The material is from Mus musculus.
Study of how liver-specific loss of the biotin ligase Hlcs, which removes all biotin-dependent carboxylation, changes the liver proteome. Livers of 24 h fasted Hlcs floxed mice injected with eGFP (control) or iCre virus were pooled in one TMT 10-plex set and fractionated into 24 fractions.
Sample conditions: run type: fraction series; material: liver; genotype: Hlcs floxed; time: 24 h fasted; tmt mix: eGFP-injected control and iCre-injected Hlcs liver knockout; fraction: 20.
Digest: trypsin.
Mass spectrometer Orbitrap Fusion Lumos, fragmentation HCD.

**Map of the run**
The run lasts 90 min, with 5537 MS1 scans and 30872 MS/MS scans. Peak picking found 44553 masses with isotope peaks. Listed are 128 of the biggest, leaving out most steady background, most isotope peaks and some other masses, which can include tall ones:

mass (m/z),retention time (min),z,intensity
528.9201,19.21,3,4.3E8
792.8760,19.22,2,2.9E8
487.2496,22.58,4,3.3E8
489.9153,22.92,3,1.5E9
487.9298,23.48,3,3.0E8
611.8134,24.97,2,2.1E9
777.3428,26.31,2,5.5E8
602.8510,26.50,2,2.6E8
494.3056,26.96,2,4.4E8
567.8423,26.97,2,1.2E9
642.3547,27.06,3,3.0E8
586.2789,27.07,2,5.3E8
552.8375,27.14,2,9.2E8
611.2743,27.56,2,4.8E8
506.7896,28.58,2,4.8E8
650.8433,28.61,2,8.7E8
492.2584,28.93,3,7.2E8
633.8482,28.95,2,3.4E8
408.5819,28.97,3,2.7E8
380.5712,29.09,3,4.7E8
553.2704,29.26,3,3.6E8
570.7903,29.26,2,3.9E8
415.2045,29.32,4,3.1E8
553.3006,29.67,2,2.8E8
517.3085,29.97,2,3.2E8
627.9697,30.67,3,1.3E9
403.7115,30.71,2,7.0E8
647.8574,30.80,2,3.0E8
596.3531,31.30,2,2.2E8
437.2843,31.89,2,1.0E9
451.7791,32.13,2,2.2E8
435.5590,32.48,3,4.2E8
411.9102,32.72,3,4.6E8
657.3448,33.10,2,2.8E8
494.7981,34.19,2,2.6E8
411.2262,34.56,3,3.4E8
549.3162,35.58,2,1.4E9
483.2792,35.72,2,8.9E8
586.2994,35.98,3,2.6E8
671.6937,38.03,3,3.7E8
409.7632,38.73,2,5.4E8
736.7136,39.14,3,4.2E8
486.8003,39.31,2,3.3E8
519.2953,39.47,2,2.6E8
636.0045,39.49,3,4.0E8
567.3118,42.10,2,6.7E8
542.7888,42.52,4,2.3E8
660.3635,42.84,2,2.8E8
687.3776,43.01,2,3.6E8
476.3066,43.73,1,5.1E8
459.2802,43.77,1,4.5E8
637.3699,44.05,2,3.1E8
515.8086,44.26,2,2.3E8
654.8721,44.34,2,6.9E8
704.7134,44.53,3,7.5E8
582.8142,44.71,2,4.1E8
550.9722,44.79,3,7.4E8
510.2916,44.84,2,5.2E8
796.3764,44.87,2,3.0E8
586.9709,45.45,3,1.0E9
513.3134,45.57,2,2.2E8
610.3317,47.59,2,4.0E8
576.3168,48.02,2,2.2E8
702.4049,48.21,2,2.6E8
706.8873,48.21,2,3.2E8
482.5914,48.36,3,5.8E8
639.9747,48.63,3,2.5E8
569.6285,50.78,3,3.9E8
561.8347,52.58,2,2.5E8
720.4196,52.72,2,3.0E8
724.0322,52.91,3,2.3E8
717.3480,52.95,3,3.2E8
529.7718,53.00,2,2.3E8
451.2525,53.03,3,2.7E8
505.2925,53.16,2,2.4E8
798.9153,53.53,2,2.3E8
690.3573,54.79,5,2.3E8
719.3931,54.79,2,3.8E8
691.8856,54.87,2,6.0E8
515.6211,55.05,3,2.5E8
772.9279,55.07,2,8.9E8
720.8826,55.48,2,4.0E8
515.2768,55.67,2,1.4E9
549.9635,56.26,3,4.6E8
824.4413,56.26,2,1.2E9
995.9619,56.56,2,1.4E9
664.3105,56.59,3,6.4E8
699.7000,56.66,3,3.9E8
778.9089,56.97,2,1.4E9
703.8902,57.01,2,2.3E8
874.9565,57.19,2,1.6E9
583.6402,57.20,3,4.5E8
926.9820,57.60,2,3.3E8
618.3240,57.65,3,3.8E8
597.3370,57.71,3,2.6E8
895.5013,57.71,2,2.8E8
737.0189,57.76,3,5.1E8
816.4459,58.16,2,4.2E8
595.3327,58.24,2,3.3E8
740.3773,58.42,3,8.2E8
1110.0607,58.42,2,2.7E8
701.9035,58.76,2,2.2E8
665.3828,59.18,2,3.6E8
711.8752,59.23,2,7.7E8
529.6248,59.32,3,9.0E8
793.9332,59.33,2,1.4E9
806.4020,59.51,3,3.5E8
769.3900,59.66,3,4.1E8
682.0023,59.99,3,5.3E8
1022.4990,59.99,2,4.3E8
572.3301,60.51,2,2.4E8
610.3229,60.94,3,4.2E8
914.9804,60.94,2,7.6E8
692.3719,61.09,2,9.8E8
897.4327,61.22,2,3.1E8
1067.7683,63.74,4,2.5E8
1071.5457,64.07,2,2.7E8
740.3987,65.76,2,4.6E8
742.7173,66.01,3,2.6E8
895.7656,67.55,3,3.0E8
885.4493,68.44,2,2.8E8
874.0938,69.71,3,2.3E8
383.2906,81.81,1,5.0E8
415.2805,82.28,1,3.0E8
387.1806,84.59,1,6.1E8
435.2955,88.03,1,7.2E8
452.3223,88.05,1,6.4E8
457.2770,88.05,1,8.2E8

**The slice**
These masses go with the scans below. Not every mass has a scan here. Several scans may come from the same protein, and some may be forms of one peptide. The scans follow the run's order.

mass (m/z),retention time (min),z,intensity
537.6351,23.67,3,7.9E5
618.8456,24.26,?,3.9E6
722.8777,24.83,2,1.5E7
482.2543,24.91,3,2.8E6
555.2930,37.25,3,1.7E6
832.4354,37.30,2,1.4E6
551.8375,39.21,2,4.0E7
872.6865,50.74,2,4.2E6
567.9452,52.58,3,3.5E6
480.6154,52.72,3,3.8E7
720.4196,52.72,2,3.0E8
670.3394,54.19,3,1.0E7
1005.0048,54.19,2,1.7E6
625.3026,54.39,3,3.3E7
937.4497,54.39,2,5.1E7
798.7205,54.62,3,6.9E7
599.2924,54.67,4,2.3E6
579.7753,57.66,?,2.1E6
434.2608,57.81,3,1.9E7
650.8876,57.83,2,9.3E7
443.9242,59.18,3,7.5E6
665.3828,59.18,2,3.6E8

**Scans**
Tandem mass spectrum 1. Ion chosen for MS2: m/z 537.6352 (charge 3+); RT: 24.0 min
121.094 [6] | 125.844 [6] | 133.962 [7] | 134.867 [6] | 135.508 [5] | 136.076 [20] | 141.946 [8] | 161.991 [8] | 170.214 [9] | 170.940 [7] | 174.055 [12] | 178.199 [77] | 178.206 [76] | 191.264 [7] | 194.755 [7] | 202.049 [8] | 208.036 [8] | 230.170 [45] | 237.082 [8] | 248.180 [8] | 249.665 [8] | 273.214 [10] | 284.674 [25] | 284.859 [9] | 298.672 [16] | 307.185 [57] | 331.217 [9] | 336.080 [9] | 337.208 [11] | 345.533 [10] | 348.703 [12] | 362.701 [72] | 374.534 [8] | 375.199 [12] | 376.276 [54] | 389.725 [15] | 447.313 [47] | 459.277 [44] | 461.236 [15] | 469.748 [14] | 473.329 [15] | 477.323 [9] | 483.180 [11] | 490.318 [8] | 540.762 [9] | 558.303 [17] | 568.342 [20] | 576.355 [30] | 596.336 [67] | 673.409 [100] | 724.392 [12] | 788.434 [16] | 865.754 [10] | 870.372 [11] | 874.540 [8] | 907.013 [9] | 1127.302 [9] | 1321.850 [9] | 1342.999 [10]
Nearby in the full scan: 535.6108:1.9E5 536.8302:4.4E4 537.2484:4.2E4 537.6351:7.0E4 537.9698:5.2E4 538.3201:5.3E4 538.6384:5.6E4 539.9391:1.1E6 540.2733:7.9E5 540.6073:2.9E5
Peak assignments:
376.28,y1
447.31,y2
576.36,y3
673.41,y4
337.21,y4^2+
788.43,y5
331.22,b1
459.28,b2
596.34,b3
298.67,b3^2+
724.39,b4
362.70,b4^2+
469.75,b6^2+
461.24,b6-17^2+
568.34,a3
230.17,whole tag
Best match: [TMT6plex]-TQHQVDPEAK[TMT6plex]
Posterior probability: 0.99

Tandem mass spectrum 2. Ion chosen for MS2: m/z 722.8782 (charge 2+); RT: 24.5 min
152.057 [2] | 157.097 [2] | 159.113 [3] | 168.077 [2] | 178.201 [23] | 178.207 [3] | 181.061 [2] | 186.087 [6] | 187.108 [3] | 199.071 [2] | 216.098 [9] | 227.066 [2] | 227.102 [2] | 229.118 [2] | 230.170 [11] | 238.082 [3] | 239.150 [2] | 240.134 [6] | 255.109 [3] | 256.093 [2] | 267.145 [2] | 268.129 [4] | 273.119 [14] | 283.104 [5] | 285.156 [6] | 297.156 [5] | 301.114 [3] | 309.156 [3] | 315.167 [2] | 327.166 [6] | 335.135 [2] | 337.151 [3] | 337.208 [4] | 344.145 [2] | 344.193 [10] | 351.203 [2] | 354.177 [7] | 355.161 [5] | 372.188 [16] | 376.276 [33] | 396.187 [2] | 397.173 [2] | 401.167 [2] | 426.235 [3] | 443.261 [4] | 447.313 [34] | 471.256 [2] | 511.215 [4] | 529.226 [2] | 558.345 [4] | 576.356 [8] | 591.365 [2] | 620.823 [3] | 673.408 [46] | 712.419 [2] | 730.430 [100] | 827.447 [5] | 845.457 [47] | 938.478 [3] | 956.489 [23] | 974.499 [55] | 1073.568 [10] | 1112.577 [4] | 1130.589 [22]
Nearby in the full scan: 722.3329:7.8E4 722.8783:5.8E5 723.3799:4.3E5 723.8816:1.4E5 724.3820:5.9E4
Peak assignments:
376.28,y1
447.31,y2
576.36,y3
673.41,y4
730.43,y5
845.46,y6
974.50,y7
1073.57,y8
1130.59,y9
187.11,b2
315.17,b3
372.19,b4
471.26,b5
558.35,y3-18
712.42,y5-18
827.45,y6-18
956.49,y7-18
1112.58,y9-18
620.82,y10-18^2+
297.16,b3-18
354.18,b4-18
355.16,b4-17
159.11,a2
344.19,a4
443.26,a5
157.10,int. GV
186.09,int. QG
216.10,int. SQ
227.10,int. PE
229.12,int. VE
255.11,int. SQG-18
273.12,int. SQG
285.16,int. QGV
344.15,int. VED
401.17,int. GVED
230.17,whole tag
Best match: VSQGVEDGPEAK[TMT6plex]
Posterior probability: 0.99

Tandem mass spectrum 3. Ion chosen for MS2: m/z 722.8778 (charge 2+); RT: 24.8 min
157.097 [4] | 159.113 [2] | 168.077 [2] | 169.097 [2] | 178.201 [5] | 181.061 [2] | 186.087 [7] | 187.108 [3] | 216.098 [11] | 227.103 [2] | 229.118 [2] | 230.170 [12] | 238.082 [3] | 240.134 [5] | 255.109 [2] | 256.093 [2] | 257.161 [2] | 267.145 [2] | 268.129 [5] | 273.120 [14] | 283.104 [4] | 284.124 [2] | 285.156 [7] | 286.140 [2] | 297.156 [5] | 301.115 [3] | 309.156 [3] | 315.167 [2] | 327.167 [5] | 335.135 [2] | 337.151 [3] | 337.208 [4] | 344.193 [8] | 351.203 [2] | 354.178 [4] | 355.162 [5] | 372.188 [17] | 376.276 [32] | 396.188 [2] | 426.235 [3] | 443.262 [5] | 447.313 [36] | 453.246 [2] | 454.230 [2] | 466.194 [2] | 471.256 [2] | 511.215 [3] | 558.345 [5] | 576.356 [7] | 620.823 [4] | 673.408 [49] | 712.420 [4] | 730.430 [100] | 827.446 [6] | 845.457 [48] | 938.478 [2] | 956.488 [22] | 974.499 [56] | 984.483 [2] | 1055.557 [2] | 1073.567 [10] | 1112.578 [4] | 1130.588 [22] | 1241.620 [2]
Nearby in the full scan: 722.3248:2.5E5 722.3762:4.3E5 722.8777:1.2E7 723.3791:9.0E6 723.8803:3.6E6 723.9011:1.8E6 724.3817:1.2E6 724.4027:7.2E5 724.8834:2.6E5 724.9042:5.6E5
Same precursor as scan 2 and at about the same time. Shared peaks include that scan's y2, y3, y4, y5, y6, y7, y8 and y9.
Peak assignments:
376.28,y1
447.31,y2
576.36,y3
673.41,y4
730.43,y5
845.46,y6
974.50,y7
1073.57,y8
1130.59,y9
187.11,b2
315.17,b3
372.19,b4
471.26,b5
558.35,y3-18
712.42,y5-18
827.45,y6-18
956.49,y7-18
1055.56,y8-18
1112.58,y9-18
1241.62,y10-17
620.82,y10-18^2+
169.10,b2-18
297.16,b3-18
354.18,b4-18
355.16,b4-17
453.25,b5-18
454.23,b5-17
159.11,a2
344.19,a4
443.26,a5
157.10,int. GV
186.09,int. QG
216.10,int. SQ
227.10,int. PE
229.12,int. VE
255.11,int. SQG-18
268.13,int. GVE-18
273.12,int. SQG
284.12,int. GPE
285.16,int. QGV
286.14,int. GVE
230.17,whole tag
Best match: VSQGVEDGPEAK[TMT6plex]
Posterior probability: 0.99

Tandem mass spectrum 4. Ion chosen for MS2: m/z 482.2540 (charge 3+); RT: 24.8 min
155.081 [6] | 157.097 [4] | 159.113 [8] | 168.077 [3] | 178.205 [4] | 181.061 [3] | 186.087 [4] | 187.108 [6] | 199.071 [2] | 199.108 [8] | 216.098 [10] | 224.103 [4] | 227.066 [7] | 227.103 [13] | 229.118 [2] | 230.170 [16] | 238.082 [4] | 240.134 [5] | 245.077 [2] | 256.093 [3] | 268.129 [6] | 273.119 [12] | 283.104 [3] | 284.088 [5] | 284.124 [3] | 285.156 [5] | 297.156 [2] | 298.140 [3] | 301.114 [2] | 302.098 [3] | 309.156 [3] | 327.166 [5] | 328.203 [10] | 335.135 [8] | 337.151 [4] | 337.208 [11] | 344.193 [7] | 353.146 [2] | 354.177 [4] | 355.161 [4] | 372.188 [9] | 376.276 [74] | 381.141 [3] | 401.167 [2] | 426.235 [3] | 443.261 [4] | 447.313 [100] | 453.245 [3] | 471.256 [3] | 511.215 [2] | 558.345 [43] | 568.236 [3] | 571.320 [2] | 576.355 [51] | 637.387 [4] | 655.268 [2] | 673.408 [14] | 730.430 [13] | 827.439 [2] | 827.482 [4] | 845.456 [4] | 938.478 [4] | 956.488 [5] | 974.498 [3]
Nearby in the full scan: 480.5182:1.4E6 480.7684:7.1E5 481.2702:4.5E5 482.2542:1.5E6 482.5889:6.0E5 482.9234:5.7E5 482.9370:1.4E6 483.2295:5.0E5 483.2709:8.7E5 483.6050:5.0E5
Same neutral mass as scan 3, at another charge and at about the same time. The peaks in common include scan 3's b5, y1, y2, y3, y4, y5, y6 and y7.
Peak assignments:
376.28,y1
447.31,y2
576.36,y3
673.41,y4
337.21,y4^2+
730.43,y5
845.46,y6
974.50,y7
187.11,b2
372.19,b4
471.26,b5
558.35,y3-18
328.20,y4-18^2+
827.44,y6-18
956.49,y7-18
297.16,b3-18
298.14,b3-17
354.18,b4-18
355.16,b4-17
453.25,b5-18
159.11,a2
344.19,a4
443.26,a5
155.08,int. GP
157.10,int. GV
186.09,int. QG
199.11,int. PE-28
216.10,int. SQ
227.07,int. ED-18
227.10,int. PE
229.12,int. VE
245.08,int. ED
273.12,int. SQG
284.09,int. EDG-18
284.12,int. GPE
285.16,int. QGV
302.10,int. EDG
401.17,int. GVED
230.17,whole tag
Best match: VSQGVEDGPEAK[TMT6plex]
Posterior probability: 0.99

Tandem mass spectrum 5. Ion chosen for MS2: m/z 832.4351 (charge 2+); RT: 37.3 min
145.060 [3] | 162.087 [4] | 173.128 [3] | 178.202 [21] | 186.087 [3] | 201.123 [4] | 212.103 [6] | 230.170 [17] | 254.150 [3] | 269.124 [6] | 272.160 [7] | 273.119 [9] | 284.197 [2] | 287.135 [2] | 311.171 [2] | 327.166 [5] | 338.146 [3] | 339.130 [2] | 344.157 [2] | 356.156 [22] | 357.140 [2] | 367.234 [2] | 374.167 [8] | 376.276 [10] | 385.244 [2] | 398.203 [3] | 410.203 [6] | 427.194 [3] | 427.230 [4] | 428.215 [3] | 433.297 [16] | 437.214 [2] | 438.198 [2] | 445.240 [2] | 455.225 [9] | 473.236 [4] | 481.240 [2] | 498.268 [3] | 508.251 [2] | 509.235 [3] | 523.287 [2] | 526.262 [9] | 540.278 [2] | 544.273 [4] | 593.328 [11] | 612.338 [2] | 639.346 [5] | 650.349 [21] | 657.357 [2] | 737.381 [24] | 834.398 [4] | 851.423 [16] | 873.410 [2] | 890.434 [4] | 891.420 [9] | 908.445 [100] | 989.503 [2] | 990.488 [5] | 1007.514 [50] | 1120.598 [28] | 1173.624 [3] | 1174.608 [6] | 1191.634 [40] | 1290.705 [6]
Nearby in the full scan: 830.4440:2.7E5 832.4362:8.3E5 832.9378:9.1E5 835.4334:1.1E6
Peak assignments:
376.28,y1
433.30,y2
593.33,y3
650.35,y4
737.38,y5
851.42,y6
908.45,y7
1007.51,y8
1120.60,y9
1191.63,y10
1290.71,y11
145.06,b2
273.12,b3
374.17,b4
473.24,b5
544.27,b6
657.36,b7
834.40,y6-17
890.43,y7-18
891.42,y7-17
989.50,y8-18
990.49,y8-17
1173.62,y10-18
1174.61,y10-17
356.16,b4-18
357.14,b4-17
455.23,b5-18
526.26,b6-18
639.35,b7-18
445.24,a5
173.13,int. TV-28
186.09,int. GQ
201.12,int. TV
254.15,int. TVA-18
269.12,int. GQT-18
272.16,int. TVA
284.20,int. VAL
287.14,int. GQT
385.24,int. TVAL
230.17,whole tag
Best match: SGQTVALVGNSGC[Carbamidomethyl]GK[TMT6plex]
Posterior probability: 0.99

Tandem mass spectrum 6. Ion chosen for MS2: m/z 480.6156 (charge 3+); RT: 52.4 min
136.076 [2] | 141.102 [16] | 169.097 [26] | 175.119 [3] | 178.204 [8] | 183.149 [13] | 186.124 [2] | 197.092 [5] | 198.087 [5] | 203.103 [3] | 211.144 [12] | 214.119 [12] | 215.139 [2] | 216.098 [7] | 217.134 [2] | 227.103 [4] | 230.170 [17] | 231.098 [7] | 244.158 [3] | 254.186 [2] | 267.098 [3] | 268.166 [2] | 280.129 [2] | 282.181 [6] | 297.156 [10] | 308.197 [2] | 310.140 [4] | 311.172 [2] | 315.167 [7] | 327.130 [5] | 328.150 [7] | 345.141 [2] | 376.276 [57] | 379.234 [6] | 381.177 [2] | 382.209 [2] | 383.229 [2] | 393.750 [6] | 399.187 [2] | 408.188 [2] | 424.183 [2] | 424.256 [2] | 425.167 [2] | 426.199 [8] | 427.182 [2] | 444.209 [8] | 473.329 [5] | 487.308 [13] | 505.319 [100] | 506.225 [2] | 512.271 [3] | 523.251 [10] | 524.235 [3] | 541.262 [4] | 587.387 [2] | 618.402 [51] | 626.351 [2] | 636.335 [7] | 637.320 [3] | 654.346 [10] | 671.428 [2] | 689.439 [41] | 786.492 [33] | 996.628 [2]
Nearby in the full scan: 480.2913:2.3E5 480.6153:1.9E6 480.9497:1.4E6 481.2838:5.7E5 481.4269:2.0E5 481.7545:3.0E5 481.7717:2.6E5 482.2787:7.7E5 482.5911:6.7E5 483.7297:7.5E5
Peak assignments:
376.28,y1
505.32,y2
618.40,y3
689.44,y4
786.49,y5
393.75,y5^2+
996.63,y7
214.12,b2
315.17,b3
444.21,b4
541.26,b5
654.35,b6
487.31,y2-18
244.16,y2-18^2+
671.43,y4-18
197.09,b2-17
297.16,b3-18
426.20,b4-18
427.18,b4-17
523.25,b5-18
524.24,b5-17
636.34,b6-18
637.32,b6-17
186.12,a2
626.35,a6
141.10,int. PA-28
169.10,int. PA
183.15,int. PL-28
198.09,int. NT-18
203.10,int. TE-28
211.14,int. PL
216.10,int. NT
227.10,int. EP
231.10,int. TE
282.18,int. LPA
308.20,int. PLP
310.14,int. TEP-18
327.13,int. NTE-18
328.15,int. TEP
345.14,int. NTE
379.23,int. PLPA
230.17,whole tag
Best match: VNTEPLPAIEK[TMT6plex]
Posterior probability: 0.99

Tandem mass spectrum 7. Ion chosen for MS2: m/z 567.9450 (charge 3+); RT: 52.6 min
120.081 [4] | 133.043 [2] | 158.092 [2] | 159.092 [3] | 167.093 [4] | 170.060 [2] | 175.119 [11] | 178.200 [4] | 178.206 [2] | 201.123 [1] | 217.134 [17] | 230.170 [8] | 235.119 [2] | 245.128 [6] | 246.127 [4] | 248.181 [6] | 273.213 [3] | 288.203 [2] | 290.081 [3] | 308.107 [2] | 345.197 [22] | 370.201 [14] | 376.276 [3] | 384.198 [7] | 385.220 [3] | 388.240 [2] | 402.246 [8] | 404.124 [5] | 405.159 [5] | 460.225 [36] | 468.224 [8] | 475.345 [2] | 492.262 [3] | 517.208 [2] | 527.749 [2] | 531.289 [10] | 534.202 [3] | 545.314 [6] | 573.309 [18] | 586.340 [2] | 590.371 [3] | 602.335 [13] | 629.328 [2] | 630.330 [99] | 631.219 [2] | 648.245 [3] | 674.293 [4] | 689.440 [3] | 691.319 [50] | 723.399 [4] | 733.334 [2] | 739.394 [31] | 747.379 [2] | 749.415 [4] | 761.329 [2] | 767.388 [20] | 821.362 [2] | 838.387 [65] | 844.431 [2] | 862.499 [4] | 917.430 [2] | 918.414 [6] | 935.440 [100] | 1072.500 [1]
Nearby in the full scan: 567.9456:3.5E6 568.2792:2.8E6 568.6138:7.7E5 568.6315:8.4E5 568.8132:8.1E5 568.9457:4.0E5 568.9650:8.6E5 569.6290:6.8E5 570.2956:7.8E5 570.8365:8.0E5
Peak assignments:
175.12,y1
288.20,y2
402.25,y3
531.29,y4
691.32,y5
838.39,y6
935.44,y7
468.22,y7^2+
1072.50,y8
345.20,b1
460.23,b2
573.31,b3
630.33,b4
767.39,b5
384.20,b5^2+
158.09,y1-17
385.22,y3-17
674.29,y5-17
821.36,y6-17
917.43,y7-18
918.41,y7-17
527.75,y8-18^2+
545.31,a3
602.34,a4
739.39,a5
217.13,int. PF-28
235.12,int. HP
245.13,int. PF
290.08,int. C[Carbamidomethyl]E
308.11,int. FC[Carbamidomethyl]
404.12,int. C[Carbamidomethyl]EN
405.16,int. PFC[Carbamidomethyl]
517.21,int. C[Carbamidomethyl]ENL
534.20,int. PFC[Carbamidomethyl]E
648.25,int. PFC[Carbamidomethyl]EN
761.33,int. PFC[Carbamidomethyl]ENL
120.08,immonium F
133.04,immonium C(cam)
230.17,whole tag
Best match: [TMT6plex]-N[Deamidated]DLGHPFC[Carbamidomethyl]ENLR
Posterior probability: 0.99

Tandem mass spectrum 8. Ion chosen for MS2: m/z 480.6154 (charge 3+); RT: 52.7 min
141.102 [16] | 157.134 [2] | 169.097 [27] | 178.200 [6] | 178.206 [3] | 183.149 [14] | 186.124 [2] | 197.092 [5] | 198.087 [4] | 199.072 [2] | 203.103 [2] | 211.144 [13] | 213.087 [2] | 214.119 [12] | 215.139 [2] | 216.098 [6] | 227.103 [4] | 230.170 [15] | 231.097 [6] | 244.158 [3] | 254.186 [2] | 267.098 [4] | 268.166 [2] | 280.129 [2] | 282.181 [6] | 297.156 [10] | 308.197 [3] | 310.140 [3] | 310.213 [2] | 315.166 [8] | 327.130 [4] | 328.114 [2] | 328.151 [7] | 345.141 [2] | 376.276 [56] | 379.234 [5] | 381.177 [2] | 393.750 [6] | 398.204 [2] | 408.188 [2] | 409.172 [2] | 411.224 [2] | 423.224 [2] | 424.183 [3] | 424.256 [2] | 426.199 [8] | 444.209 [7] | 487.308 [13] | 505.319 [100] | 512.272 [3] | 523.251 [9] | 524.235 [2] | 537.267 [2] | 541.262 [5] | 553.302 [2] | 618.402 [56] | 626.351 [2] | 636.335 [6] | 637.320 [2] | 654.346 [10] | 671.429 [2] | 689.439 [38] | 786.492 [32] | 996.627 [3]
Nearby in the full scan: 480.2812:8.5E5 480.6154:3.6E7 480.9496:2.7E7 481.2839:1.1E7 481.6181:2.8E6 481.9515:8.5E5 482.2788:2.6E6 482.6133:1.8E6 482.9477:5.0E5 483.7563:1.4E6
Same precursor as scan 6 and at about the same time. The peaks in common include that scan's b6, y1, y2, y3, y4, y5, y5^2+ and y7.
Peak assignments:
376.28,y1
505.32,y2
618.40,y3
689.44,y4
786.49,y5
393.75,y5^2+
996.63,y7
214.12,b2
315.17,b3
444.21,b4
541.26,b5
654.35,b6
487.31,y2-18
244.16,y2-18^2+
671.43,y4-18
197.09,b2-17
297.16,b3-18
426.20,b4-18
523.25,b5-18
524.24,b5-17
636.34,b6-18
637.32,b6-17
186.12,a2
626.35,a6
141.10,int. PA-28
169.10,int. PA
183.15,int. PL-28
198.09,int. NT-18
203.10,int. TE-28
211.14,int. PL
213.09,int. TE-18
216.10,int. NT
227.10,int. EP
231.10,int. TE
282.18,int. LPA
308.20,int. PLP
310.14,int. TEP-18
327.13,int. NTE-18
328.15,int. TEP
345.14,int. NTE
379.23,int. PLPA
411.22,int. PAIE
230.17,whole tag
Best match: VNTEPLPAIEK[TMT6plex]
Posterior probability: 0.99

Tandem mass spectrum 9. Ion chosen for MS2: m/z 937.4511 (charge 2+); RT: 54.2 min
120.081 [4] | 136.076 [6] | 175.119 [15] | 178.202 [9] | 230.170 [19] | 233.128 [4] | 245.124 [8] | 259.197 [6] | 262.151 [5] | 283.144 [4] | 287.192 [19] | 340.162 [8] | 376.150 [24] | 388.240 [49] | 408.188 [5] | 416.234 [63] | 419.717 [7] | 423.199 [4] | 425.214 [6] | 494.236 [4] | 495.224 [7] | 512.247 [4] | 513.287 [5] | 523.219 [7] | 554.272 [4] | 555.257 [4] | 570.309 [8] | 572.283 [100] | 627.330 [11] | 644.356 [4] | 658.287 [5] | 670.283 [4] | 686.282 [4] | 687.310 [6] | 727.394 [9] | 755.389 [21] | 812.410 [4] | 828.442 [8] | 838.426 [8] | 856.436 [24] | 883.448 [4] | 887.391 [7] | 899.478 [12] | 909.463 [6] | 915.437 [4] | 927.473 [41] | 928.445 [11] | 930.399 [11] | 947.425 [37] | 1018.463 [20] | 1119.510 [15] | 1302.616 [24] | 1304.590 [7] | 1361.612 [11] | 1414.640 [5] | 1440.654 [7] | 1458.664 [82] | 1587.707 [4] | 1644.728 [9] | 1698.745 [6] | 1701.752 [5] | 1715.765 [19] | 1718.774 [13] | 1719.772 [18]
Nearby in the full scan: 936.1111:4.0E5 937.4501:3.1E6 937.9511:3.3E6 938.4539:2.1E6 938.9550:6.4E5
Peak assignments:
175.12,y1
262.15,y2
425.21,y3
572.28,y4
687.31,y5
947.43,y7
1018.46,y8
1119.51,y9
1304.59,y11
1361.61,y12
1458.66,y13
1587.71,y14
287.19,b1
416.23,b2
513.29,b3
570.31,b4
627.33,b5
755.39,b6
856.44,b7
927.47,b8
1302.62,b11
245.12,y2-17
408.19,y3-17
554.27,y4-18
555.26,y4-17
670.28,y5-17
930.40,y7-17
1440.65,y13-18
838.43,b7-18
909.46,b8-18
259.20,a1
388.24,a2
727.39,a6
828.44,a7
899.48,a8
928.45,parent-18^2+
340.16,int. PGGQ
376.15,int. PYD
512.25,int. PGGQTA
523.22,int. PYDF
686.28,int. PYDFY
120.08,immonium F
136.08,immonium Y
230.17,whole tag
Best match: [TMT6plex]-GEPGGQTAPYDFYSR
Posterior probability: 0.99

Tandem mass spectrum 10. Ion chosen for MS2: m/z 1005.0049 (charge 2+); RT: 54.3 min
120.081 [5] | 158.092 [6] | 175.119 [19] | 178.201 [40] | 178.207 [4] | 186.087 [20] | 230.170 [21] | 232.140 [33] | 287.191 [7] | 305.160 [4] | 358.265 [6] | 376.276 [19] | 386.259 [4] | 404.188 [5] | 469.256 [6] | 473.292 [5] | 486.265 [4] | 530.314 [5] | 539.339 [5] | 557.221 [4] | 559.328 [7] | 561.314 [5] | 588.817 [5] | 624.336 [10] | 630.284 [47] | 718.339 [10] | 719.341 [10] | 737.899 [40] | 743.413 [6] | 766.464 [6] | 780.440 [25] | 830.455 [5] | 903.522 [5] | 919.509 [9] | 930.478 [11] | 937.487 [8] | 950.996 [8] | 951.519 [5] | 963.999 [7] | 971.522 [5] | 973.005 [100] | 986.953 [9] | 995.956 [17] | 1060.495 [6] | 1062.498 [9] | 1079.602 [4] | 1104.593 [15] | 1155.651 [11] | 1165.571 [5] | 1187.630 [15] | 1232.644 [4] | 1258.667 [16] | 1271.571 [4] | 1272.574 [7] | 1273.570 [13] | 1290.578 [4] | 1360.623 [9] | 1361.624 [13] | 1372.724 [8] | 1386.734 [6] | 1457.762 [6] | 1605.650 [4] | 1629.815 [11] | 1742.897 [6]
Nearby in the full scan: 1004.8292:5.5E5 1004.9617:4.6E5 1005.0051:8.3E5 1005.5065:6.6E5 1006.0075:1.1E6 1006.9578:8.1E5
Peak assignments:
175.12,y1
469.26,y3
780.44,y6
561.31,y9^2+
186.09,b2
305.16,y2-17
919.51,y7-17
1104.59,y9-17
1165.57,b12-64
158.09,a2
973.01,parent-64^2+
120.08,immonium F
Best match: ANIGDAQAM[Oxidation]GQRPITFFR
Posterior probability: 0.85

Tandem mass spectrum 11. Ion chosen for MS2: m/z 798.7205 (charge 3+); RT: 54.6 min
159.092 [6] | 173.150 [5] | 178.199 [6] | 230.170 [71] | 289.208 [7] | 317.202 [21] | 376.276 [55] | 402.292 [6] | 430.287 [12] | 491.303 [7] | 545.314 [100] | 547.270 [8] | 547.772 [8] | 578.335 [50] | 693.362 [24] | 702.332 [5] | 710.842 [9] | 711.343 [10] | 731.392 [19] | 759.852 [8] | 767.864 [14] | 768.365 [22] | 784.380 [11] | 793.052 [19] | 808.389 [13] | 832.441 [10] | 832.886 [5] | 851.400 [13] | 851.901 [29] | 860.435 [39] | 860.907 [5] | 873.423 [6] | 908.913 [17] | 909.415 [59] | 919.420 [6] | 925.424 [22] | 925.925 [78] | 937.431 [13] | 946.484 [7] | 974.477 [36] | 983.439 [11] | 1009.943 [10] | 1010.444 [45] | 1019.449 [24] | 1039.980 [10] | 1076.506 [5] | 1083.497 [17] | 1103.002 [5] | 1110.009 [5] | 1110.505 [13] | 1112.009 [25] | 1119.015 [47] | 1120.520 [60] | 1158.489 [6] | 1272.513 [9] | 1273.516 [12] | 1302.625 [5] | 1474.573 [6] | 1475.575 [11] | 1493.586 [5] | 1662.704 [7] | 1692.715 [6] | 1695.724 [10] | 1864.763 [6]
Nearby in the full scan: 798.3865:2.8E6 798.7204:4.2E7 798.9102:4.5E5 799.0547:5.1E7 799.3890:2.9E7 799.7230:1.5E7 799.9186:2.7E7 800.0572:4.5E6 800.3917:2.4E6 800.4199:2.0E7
Peak assignments:
376.28,y1
491.30,y2
578.34,y3
693.36,y4
808.39,y5
937.43,y6
547.27,y7^2+
710.84,y10^2+
767.86,y11^2+
925.42,y13^2+
317.20,b1
430.29,b2
545.31,b3
731.39,b4
860.44,b5
974.48,b6
851.40,b12^2+
908.91,b13^2+
1009.94,b15^2+
919.42,y6-18
1076.51,y7-17
702.33,y10-17^2+
289.21,a1
402.29,a2
832.44,a5
946.48,a6
793.05,parent-17^3+
159.09,immonium W
230.17,whole tag
547.77,y7^2+ isotope
711.34,y10^2+ isotope
768.37,y11^2+ isotope
Best match: [TMT6plex]-SLDWENPTEREDDSDK[TMT6plex]
Posterior probability: 0.99

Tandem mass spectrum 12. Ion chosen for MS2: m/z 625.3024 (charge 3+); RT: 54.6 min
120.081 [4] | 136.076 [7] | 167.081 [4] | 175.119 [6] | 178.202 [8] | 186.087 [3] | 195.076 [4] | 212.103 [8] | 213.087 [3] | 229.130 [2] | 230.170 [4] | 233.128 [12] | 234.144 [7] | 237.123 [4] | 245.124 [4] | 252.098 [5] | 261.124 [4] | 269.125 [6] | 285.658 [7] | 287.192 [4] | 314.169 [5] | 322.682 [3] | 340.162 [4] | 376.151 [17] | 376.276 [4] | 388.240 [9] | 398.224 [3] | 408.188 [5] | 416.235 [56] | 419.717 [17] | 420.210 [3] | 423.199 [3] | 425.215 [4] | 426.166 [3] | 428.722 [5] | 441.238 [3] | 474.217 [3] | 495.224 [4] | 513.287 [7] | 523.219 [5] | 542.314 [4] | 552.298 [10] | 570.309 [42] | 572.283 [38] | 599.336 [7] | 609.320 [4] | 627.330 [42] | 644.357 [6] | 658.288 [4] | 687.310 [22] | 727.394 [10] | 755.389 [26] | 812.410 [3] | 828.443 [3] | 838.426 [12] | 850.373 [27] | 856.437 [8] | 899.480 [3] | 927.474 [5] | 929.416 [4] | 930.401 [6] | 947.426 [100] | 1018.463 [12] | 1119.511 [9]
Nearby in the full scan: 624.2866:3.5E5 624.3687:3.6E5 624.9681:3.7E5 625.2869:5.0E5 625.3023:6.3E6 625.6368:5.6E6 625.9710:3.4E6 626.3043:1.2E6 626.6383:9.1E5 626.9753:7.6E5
Same neutral mass as scan 9, at another charge and at about the same time. The peaks in common include scan 9's b8, y1, y3, y4, y5, y7, y8 and y9.
Peak assignments:
175.12,y1
425.22,y3
572.28,y4
687.31,y5
850.37,y6
947.43,y7
474.22,y7^2+
1018.46,y8
1119.51,y9
287.19,b1
416.24,b2
513.29,b3
570.31,b4
627.33,b5
755.39,b6
856.44,b7
927.47,b8
245.12,y2-17
408.19,y3-17
929.42,y7-18
930.40,y7-17
398.22,b2-18
552.30,b4-18
609.32,b5-18
838.43,b7-18
388.24,a2
542.31,a4
599.34,a5
727.39,a6
828.44,a7
899.48,a8
186.09,int. GQ
212.10,int. PGG
233.13,int. PY-28
261.12,int. PY
340.16,int. PGGQ
376.15,int. PYD
426.17,int. YDF
523.22,int. PYDF
120.08,immonium F
136.08,immonium Y
230.17,whole tag
Best match: [TMT6plex]-GEPGGQTAPYDFYSR
Posterior probability: 0.99

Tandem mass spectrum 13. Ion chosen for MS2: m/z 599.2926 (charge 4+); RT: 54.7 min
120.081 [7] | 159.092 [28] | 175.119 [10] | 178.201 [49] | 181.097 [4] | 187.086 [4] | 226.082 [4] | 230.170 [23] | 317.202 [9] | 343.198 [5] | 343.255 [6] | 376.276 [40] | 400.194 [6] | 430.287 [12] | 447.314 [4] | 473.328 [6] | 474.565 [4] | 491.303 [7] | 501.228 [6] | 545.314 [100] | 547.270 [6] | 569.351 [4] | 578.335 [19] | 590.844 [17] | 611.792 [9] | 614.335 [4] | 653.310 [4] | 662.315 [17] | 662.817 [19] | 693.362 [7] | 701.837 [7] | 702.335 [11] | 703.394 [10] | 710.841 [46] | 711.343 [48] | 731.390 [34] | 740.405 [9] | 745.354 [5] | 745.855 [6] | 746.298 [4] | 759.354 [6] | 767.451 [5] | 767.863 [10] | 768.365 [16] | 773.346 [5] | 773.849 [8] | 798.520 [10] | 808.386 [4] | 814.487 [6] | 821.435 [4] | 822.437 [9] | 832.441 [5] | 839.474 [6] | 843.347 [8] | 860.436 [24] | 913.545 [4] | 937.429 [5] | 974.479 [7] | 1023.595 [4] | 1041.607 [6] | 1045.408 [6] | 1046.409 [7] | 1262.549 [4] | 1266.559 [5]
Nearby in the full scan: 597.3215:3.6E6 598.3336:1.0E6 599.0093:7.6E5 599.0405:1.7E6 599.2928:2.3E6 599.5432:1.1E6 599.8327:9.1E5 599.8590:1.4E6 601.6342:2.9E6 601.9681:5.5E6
The same neutral mass as scan 11, in a different charge state and at about the same time. Recurring here: that scan's y2, y3, y4, y5, y6, y7^2+, y10^2+ and y11^2+.
Peak assignments:
376.28,y1
491.30,y2
578.34,y3
693.36,y4
808.39,y5
937.43,y6
547.27,y7^2+
611.79,y8^2+
662.32,y9^2+
710.84,y10^2+
767.86,y11^2+
317.20,b1
430.29,b2
545.31,b3
731.39,b4
860.44,b5
974.48,b6
653.31,y9-18^2+
701.84,y10-18^2+
702.34,y10-17^2+
759.35,y11-17^2+
703.39,a4
832.44,a5
159.09,immonium W
230.17,whole tag
662.82,y9^2+ isotope
711.34,y10^2+ isotope
768.37,y11^2+ isotope
Best match: [TMT6plex]-SLDWENPTEREDDSDK[TMT6plex]
Posterior probability: 0.99

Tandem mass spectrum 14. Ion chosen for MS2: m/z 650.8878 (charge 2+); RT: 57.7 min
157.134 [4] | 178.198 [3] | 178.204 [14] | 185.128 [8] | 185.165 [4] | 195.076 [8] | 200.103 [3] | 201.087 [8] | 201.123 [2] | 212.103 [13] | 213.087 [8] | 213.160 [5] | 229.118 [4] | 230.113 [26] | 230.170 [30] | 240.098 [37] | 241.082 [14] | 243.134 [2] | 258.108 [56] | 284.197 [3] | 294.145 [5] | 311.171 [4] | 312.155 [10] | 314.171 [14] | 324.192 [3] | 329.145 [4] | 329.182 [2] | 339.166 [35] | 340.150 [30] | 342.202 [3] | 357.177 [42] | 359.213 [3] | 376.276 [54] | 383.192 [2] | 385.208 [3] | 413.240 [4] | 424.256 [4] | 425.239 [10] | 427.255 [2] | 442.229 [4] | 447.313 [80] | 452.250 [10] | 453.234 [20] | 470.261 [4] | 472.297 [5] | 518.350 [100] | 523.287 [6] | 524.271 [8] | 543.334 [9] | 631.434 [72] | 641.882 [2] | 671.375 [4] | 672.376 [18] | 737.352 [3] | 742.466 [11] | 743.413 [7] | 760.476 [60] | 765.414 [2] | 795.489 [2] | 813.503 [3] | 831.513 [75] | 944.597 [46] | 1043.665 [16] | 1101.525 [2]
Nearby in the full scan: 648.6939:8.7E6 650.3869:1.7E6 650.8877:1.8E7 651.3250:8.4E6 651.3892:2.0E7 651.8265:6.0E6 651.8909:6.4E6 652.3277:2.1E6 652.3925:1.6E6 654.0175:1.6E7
Peak assignments:
376.28,y1
447.31,y2
518.35,y3
631.43,y4
760.48,y5
831.51,y6
944.60,y7
1043.67,y8
258.11,b2
357.18,b3
470.26,b4
742.47,y5-18
813.50,y6-18
240.10,b2-18
241.08,b2-17
339.17,b3-18
340.15,b3-17
452.25,b4-18
453.23,b4-17
523.29,b5-18
524.27,b5-17
765.41,b7-18
230.11,a2
329.18,a3
641.88,parent-18^2+
157.13,int. LA-28
185.13,int. LA
185.17,int. VL-28
201.09,int. AE
201.12,int. EV-28
213.16,int. VL
229.12,int. EV
243.13,int. EL
284.20,int. VLA
314.17,int. LAE
324.19,int. EVL-18
342.20,int. EVL
385.21,int. AELA
413.24,int. EVLA
427.26,int. LAEL
230.17,whole tag
Best match: QEVLAELAAK[TMT6plex]
Posterior probability: 0.99

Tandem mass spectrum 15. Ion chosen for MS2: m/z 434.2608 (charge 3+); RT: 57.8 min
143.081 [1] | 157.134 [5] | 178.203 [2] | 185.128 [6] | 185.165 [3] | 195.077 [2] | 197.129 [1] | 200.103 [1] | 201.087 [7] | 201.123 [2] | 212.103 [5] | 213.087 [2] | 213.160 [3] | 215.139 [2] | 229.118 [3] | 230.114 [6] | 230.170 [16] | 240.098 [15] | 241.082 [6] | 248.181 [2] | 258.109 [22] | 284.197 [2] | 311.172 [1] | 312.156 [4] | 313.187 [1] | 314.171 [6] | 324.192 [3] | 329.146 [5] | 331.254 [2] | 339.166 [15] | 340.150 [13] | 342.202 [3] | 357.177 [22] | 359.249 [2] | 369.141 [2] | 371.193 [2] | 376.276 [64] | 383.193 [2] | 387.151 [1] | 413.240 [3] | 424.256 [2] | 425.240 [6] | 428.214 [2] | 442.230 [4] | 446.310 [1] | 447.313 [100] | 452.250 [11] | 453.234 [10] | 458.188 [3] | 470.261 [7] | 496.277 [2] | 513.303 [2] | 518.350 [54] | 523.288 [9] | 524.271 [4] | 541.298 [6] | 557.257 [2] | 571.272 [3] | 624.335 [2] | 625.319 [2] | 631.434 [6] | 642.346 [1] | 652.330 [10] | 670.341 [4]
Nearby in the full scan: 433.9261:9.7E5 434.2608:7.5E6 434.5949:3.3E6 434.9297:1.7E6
Same neutral mass as scan 14, at another charge and at about the same time. The peaks in common include scan 14's b2, b3, b4, y1, y2, y3 and y4.
Peak assignments:
376.28,y1
447.31,y2
518.35,y3
631.43,y4
258.11,b2
357.18,b3
470.26,b4
541.30,b5
670.34,b6
359.25,y1-17
240.10,b2-18
241.08,b2-17
339.17,b3-18
340.15,b3-17
452.25,b4-18
453.23,b4-17
523.29,b5-18
524.27,b5-17
652.33,b6-18
230.11,a2
513.30,a5
642.35,a6
143.08,int. AA
157.13,int. LA-28
185.13,int. LA
185.17,int. VL-28
201.09,int. AE
201.12,int. EV-28
213.16,int. VL
229.12,int. EV
284.20,int. VLA
314.17,int. LAE
324.19,int. EVL-18
342.20,int. EVL
413.24,int. EVLA
230.17,whole tag
Best match: QEVLAELAAK[TMT6plex]
Posterior probability: 0.99

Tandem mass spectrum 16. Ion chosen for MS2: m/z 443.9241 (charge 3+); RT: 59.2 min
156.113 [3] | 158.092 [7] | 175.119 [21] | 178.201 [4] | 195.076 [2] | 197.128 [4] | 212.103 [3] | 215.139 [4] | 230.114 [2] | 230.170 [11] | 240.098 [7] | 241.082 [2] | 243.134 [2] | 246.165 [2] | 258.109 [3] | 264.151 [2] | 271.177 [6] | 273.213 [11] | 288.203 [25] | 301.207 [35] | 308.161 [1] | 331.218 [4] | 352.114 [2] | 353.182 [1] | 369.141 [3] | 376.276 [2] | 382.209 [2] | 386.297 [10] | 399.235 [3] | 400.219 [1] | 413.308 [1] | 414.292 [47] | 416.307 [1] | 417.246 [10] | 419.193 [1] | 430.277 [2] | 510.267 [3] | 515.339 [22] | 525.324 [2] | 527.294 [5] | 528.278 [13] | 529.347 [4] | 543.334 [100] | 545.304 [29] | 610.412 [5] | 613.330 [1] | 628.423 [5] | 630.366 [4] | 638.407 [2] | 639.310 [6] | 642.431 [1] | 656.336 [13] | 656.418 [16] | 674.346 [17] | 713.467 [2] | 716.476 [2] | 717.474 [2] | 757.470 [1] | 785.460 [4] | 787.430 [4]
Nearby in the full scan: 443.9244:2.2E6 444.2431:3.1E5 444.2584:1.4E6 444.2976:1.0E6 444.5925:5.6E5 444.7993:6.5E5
Peak assignments:
175.12,y1
288.20,y2
417.25,y3
545.30,y4
674.35,y5
787.43,y6
301.21,b1
414.29,b2
543.33,b3
656.42,b4
785.46,b5
158.09,y1-17
271.18,y2-17
399.24,y3-18
400.22,y3-17
527.29,y4-18
528.28,y4-17
264.15,y4-18^2+
656.34,y5-18
525.32,b3-18
638.41,b4-18
273.21,a1
386.30,a2
515.34,a3
628.42,a4
757.47,a5
215.14,int. LE-28
230.11,int. EQ-28
240.10,int. EQ-18
243.13,int. LE
258.11,int. EQ
230.17,whole tag
Best match: [TMT6plex]-ALELEQELR
Posterior probability: 0.99

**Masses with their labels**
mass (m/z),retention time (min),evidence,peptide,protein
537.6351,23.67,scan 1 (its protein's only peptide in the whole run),[TMT6plex]-TQHQVDPEAK[TMT6plex],Ppil2 (rests on one peptide)
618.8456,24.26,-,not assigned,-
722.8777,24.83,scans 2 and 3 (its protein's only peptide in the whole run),VSQGVEDGPEAK[TMT6plex],Sae1 (rests on one peptide)
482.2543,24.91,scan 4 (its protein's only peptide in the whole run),VSQGVEDGPEAK[TMT6plex],Sae1 (rests on one peptide)
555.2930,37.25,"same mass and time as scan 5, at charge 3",SGQTVALVGNSGC[Carbamidomethyl]GK[TMT6plex],Abcb4 (or a close relative)
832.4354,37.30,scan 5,SGQTVALVGNSGC[Carbamidomethyl]GK[TMT6plex],Abcb4 (or a close relative)
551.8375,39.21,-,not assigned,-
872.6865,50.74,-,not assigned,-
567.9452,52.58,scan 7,[TMT6plex]-N[Deamidated]DLGHPFC[Carbamidomethyl]ENLR,Agl
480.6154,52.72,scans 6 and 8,VNTEPLPAIEK[TMT6plex],Pbld1 (or a close relative)
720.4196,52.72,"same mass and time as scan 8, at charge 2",VNTEPLPAIEK[TMT6plex],Pbld1 (or a close relative)
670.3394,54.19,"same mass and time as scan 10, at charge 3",ANIGDAQAM[Oxidation]GQRPITFFR,Gpt
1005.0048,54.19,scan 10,ANIGDAQAM[Oxidation]GQRPITFFR,Gpt
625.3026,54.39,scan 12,[TMT6plex]-GEPGGQTAPYDFYSR,Pbld1
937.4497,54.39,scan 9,[TMT6plex]-GEPGGQTAPYDFYSR,Pbld1
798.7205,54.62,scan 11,[TMT6plex]-SLDWENPTEREDDSDK[TMT6plex],Agl
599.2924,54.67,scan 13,[TMT6plex]-SLDWENPTEREDDSDK[TMT6plex],Agl
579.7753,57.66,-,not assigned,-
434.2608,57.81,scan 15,QEVLAELAAK[TMT6plex],Gpt
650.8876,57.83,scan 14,QEVLAELAAK[TMT6plex],Gpt
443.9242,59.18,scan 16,[TMT6plex]-ALELEQELR,Gpt
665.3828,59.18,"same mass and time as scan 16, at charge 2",[TMT6plex]-ALELEQELR,Gpt

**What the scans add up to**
- Scans 6, 8, 9 and 12: 2 peptides of Phenazine biosynthesis-like domain-containing protein 1 (Pbld1, Q9DCG6). These scans cover residues 179-189 and 202-216 of its 288 residues. 1 of the peptides could also come from a close relative.
- Scans 7, 11 and 13: 2 peptides of Glycogen debranching enzyme (Agl, F8VPN4). These scans cover residues 64-79 and 950-961 of its 1532 residues.
- Scans 10, 14, 15 and 16: 3 peptides of Alanine aminotransferase 1 (Gpt, Q8QZR5). These scans cover residues 45-53, 66-83 and 380-389 of its 496 residues.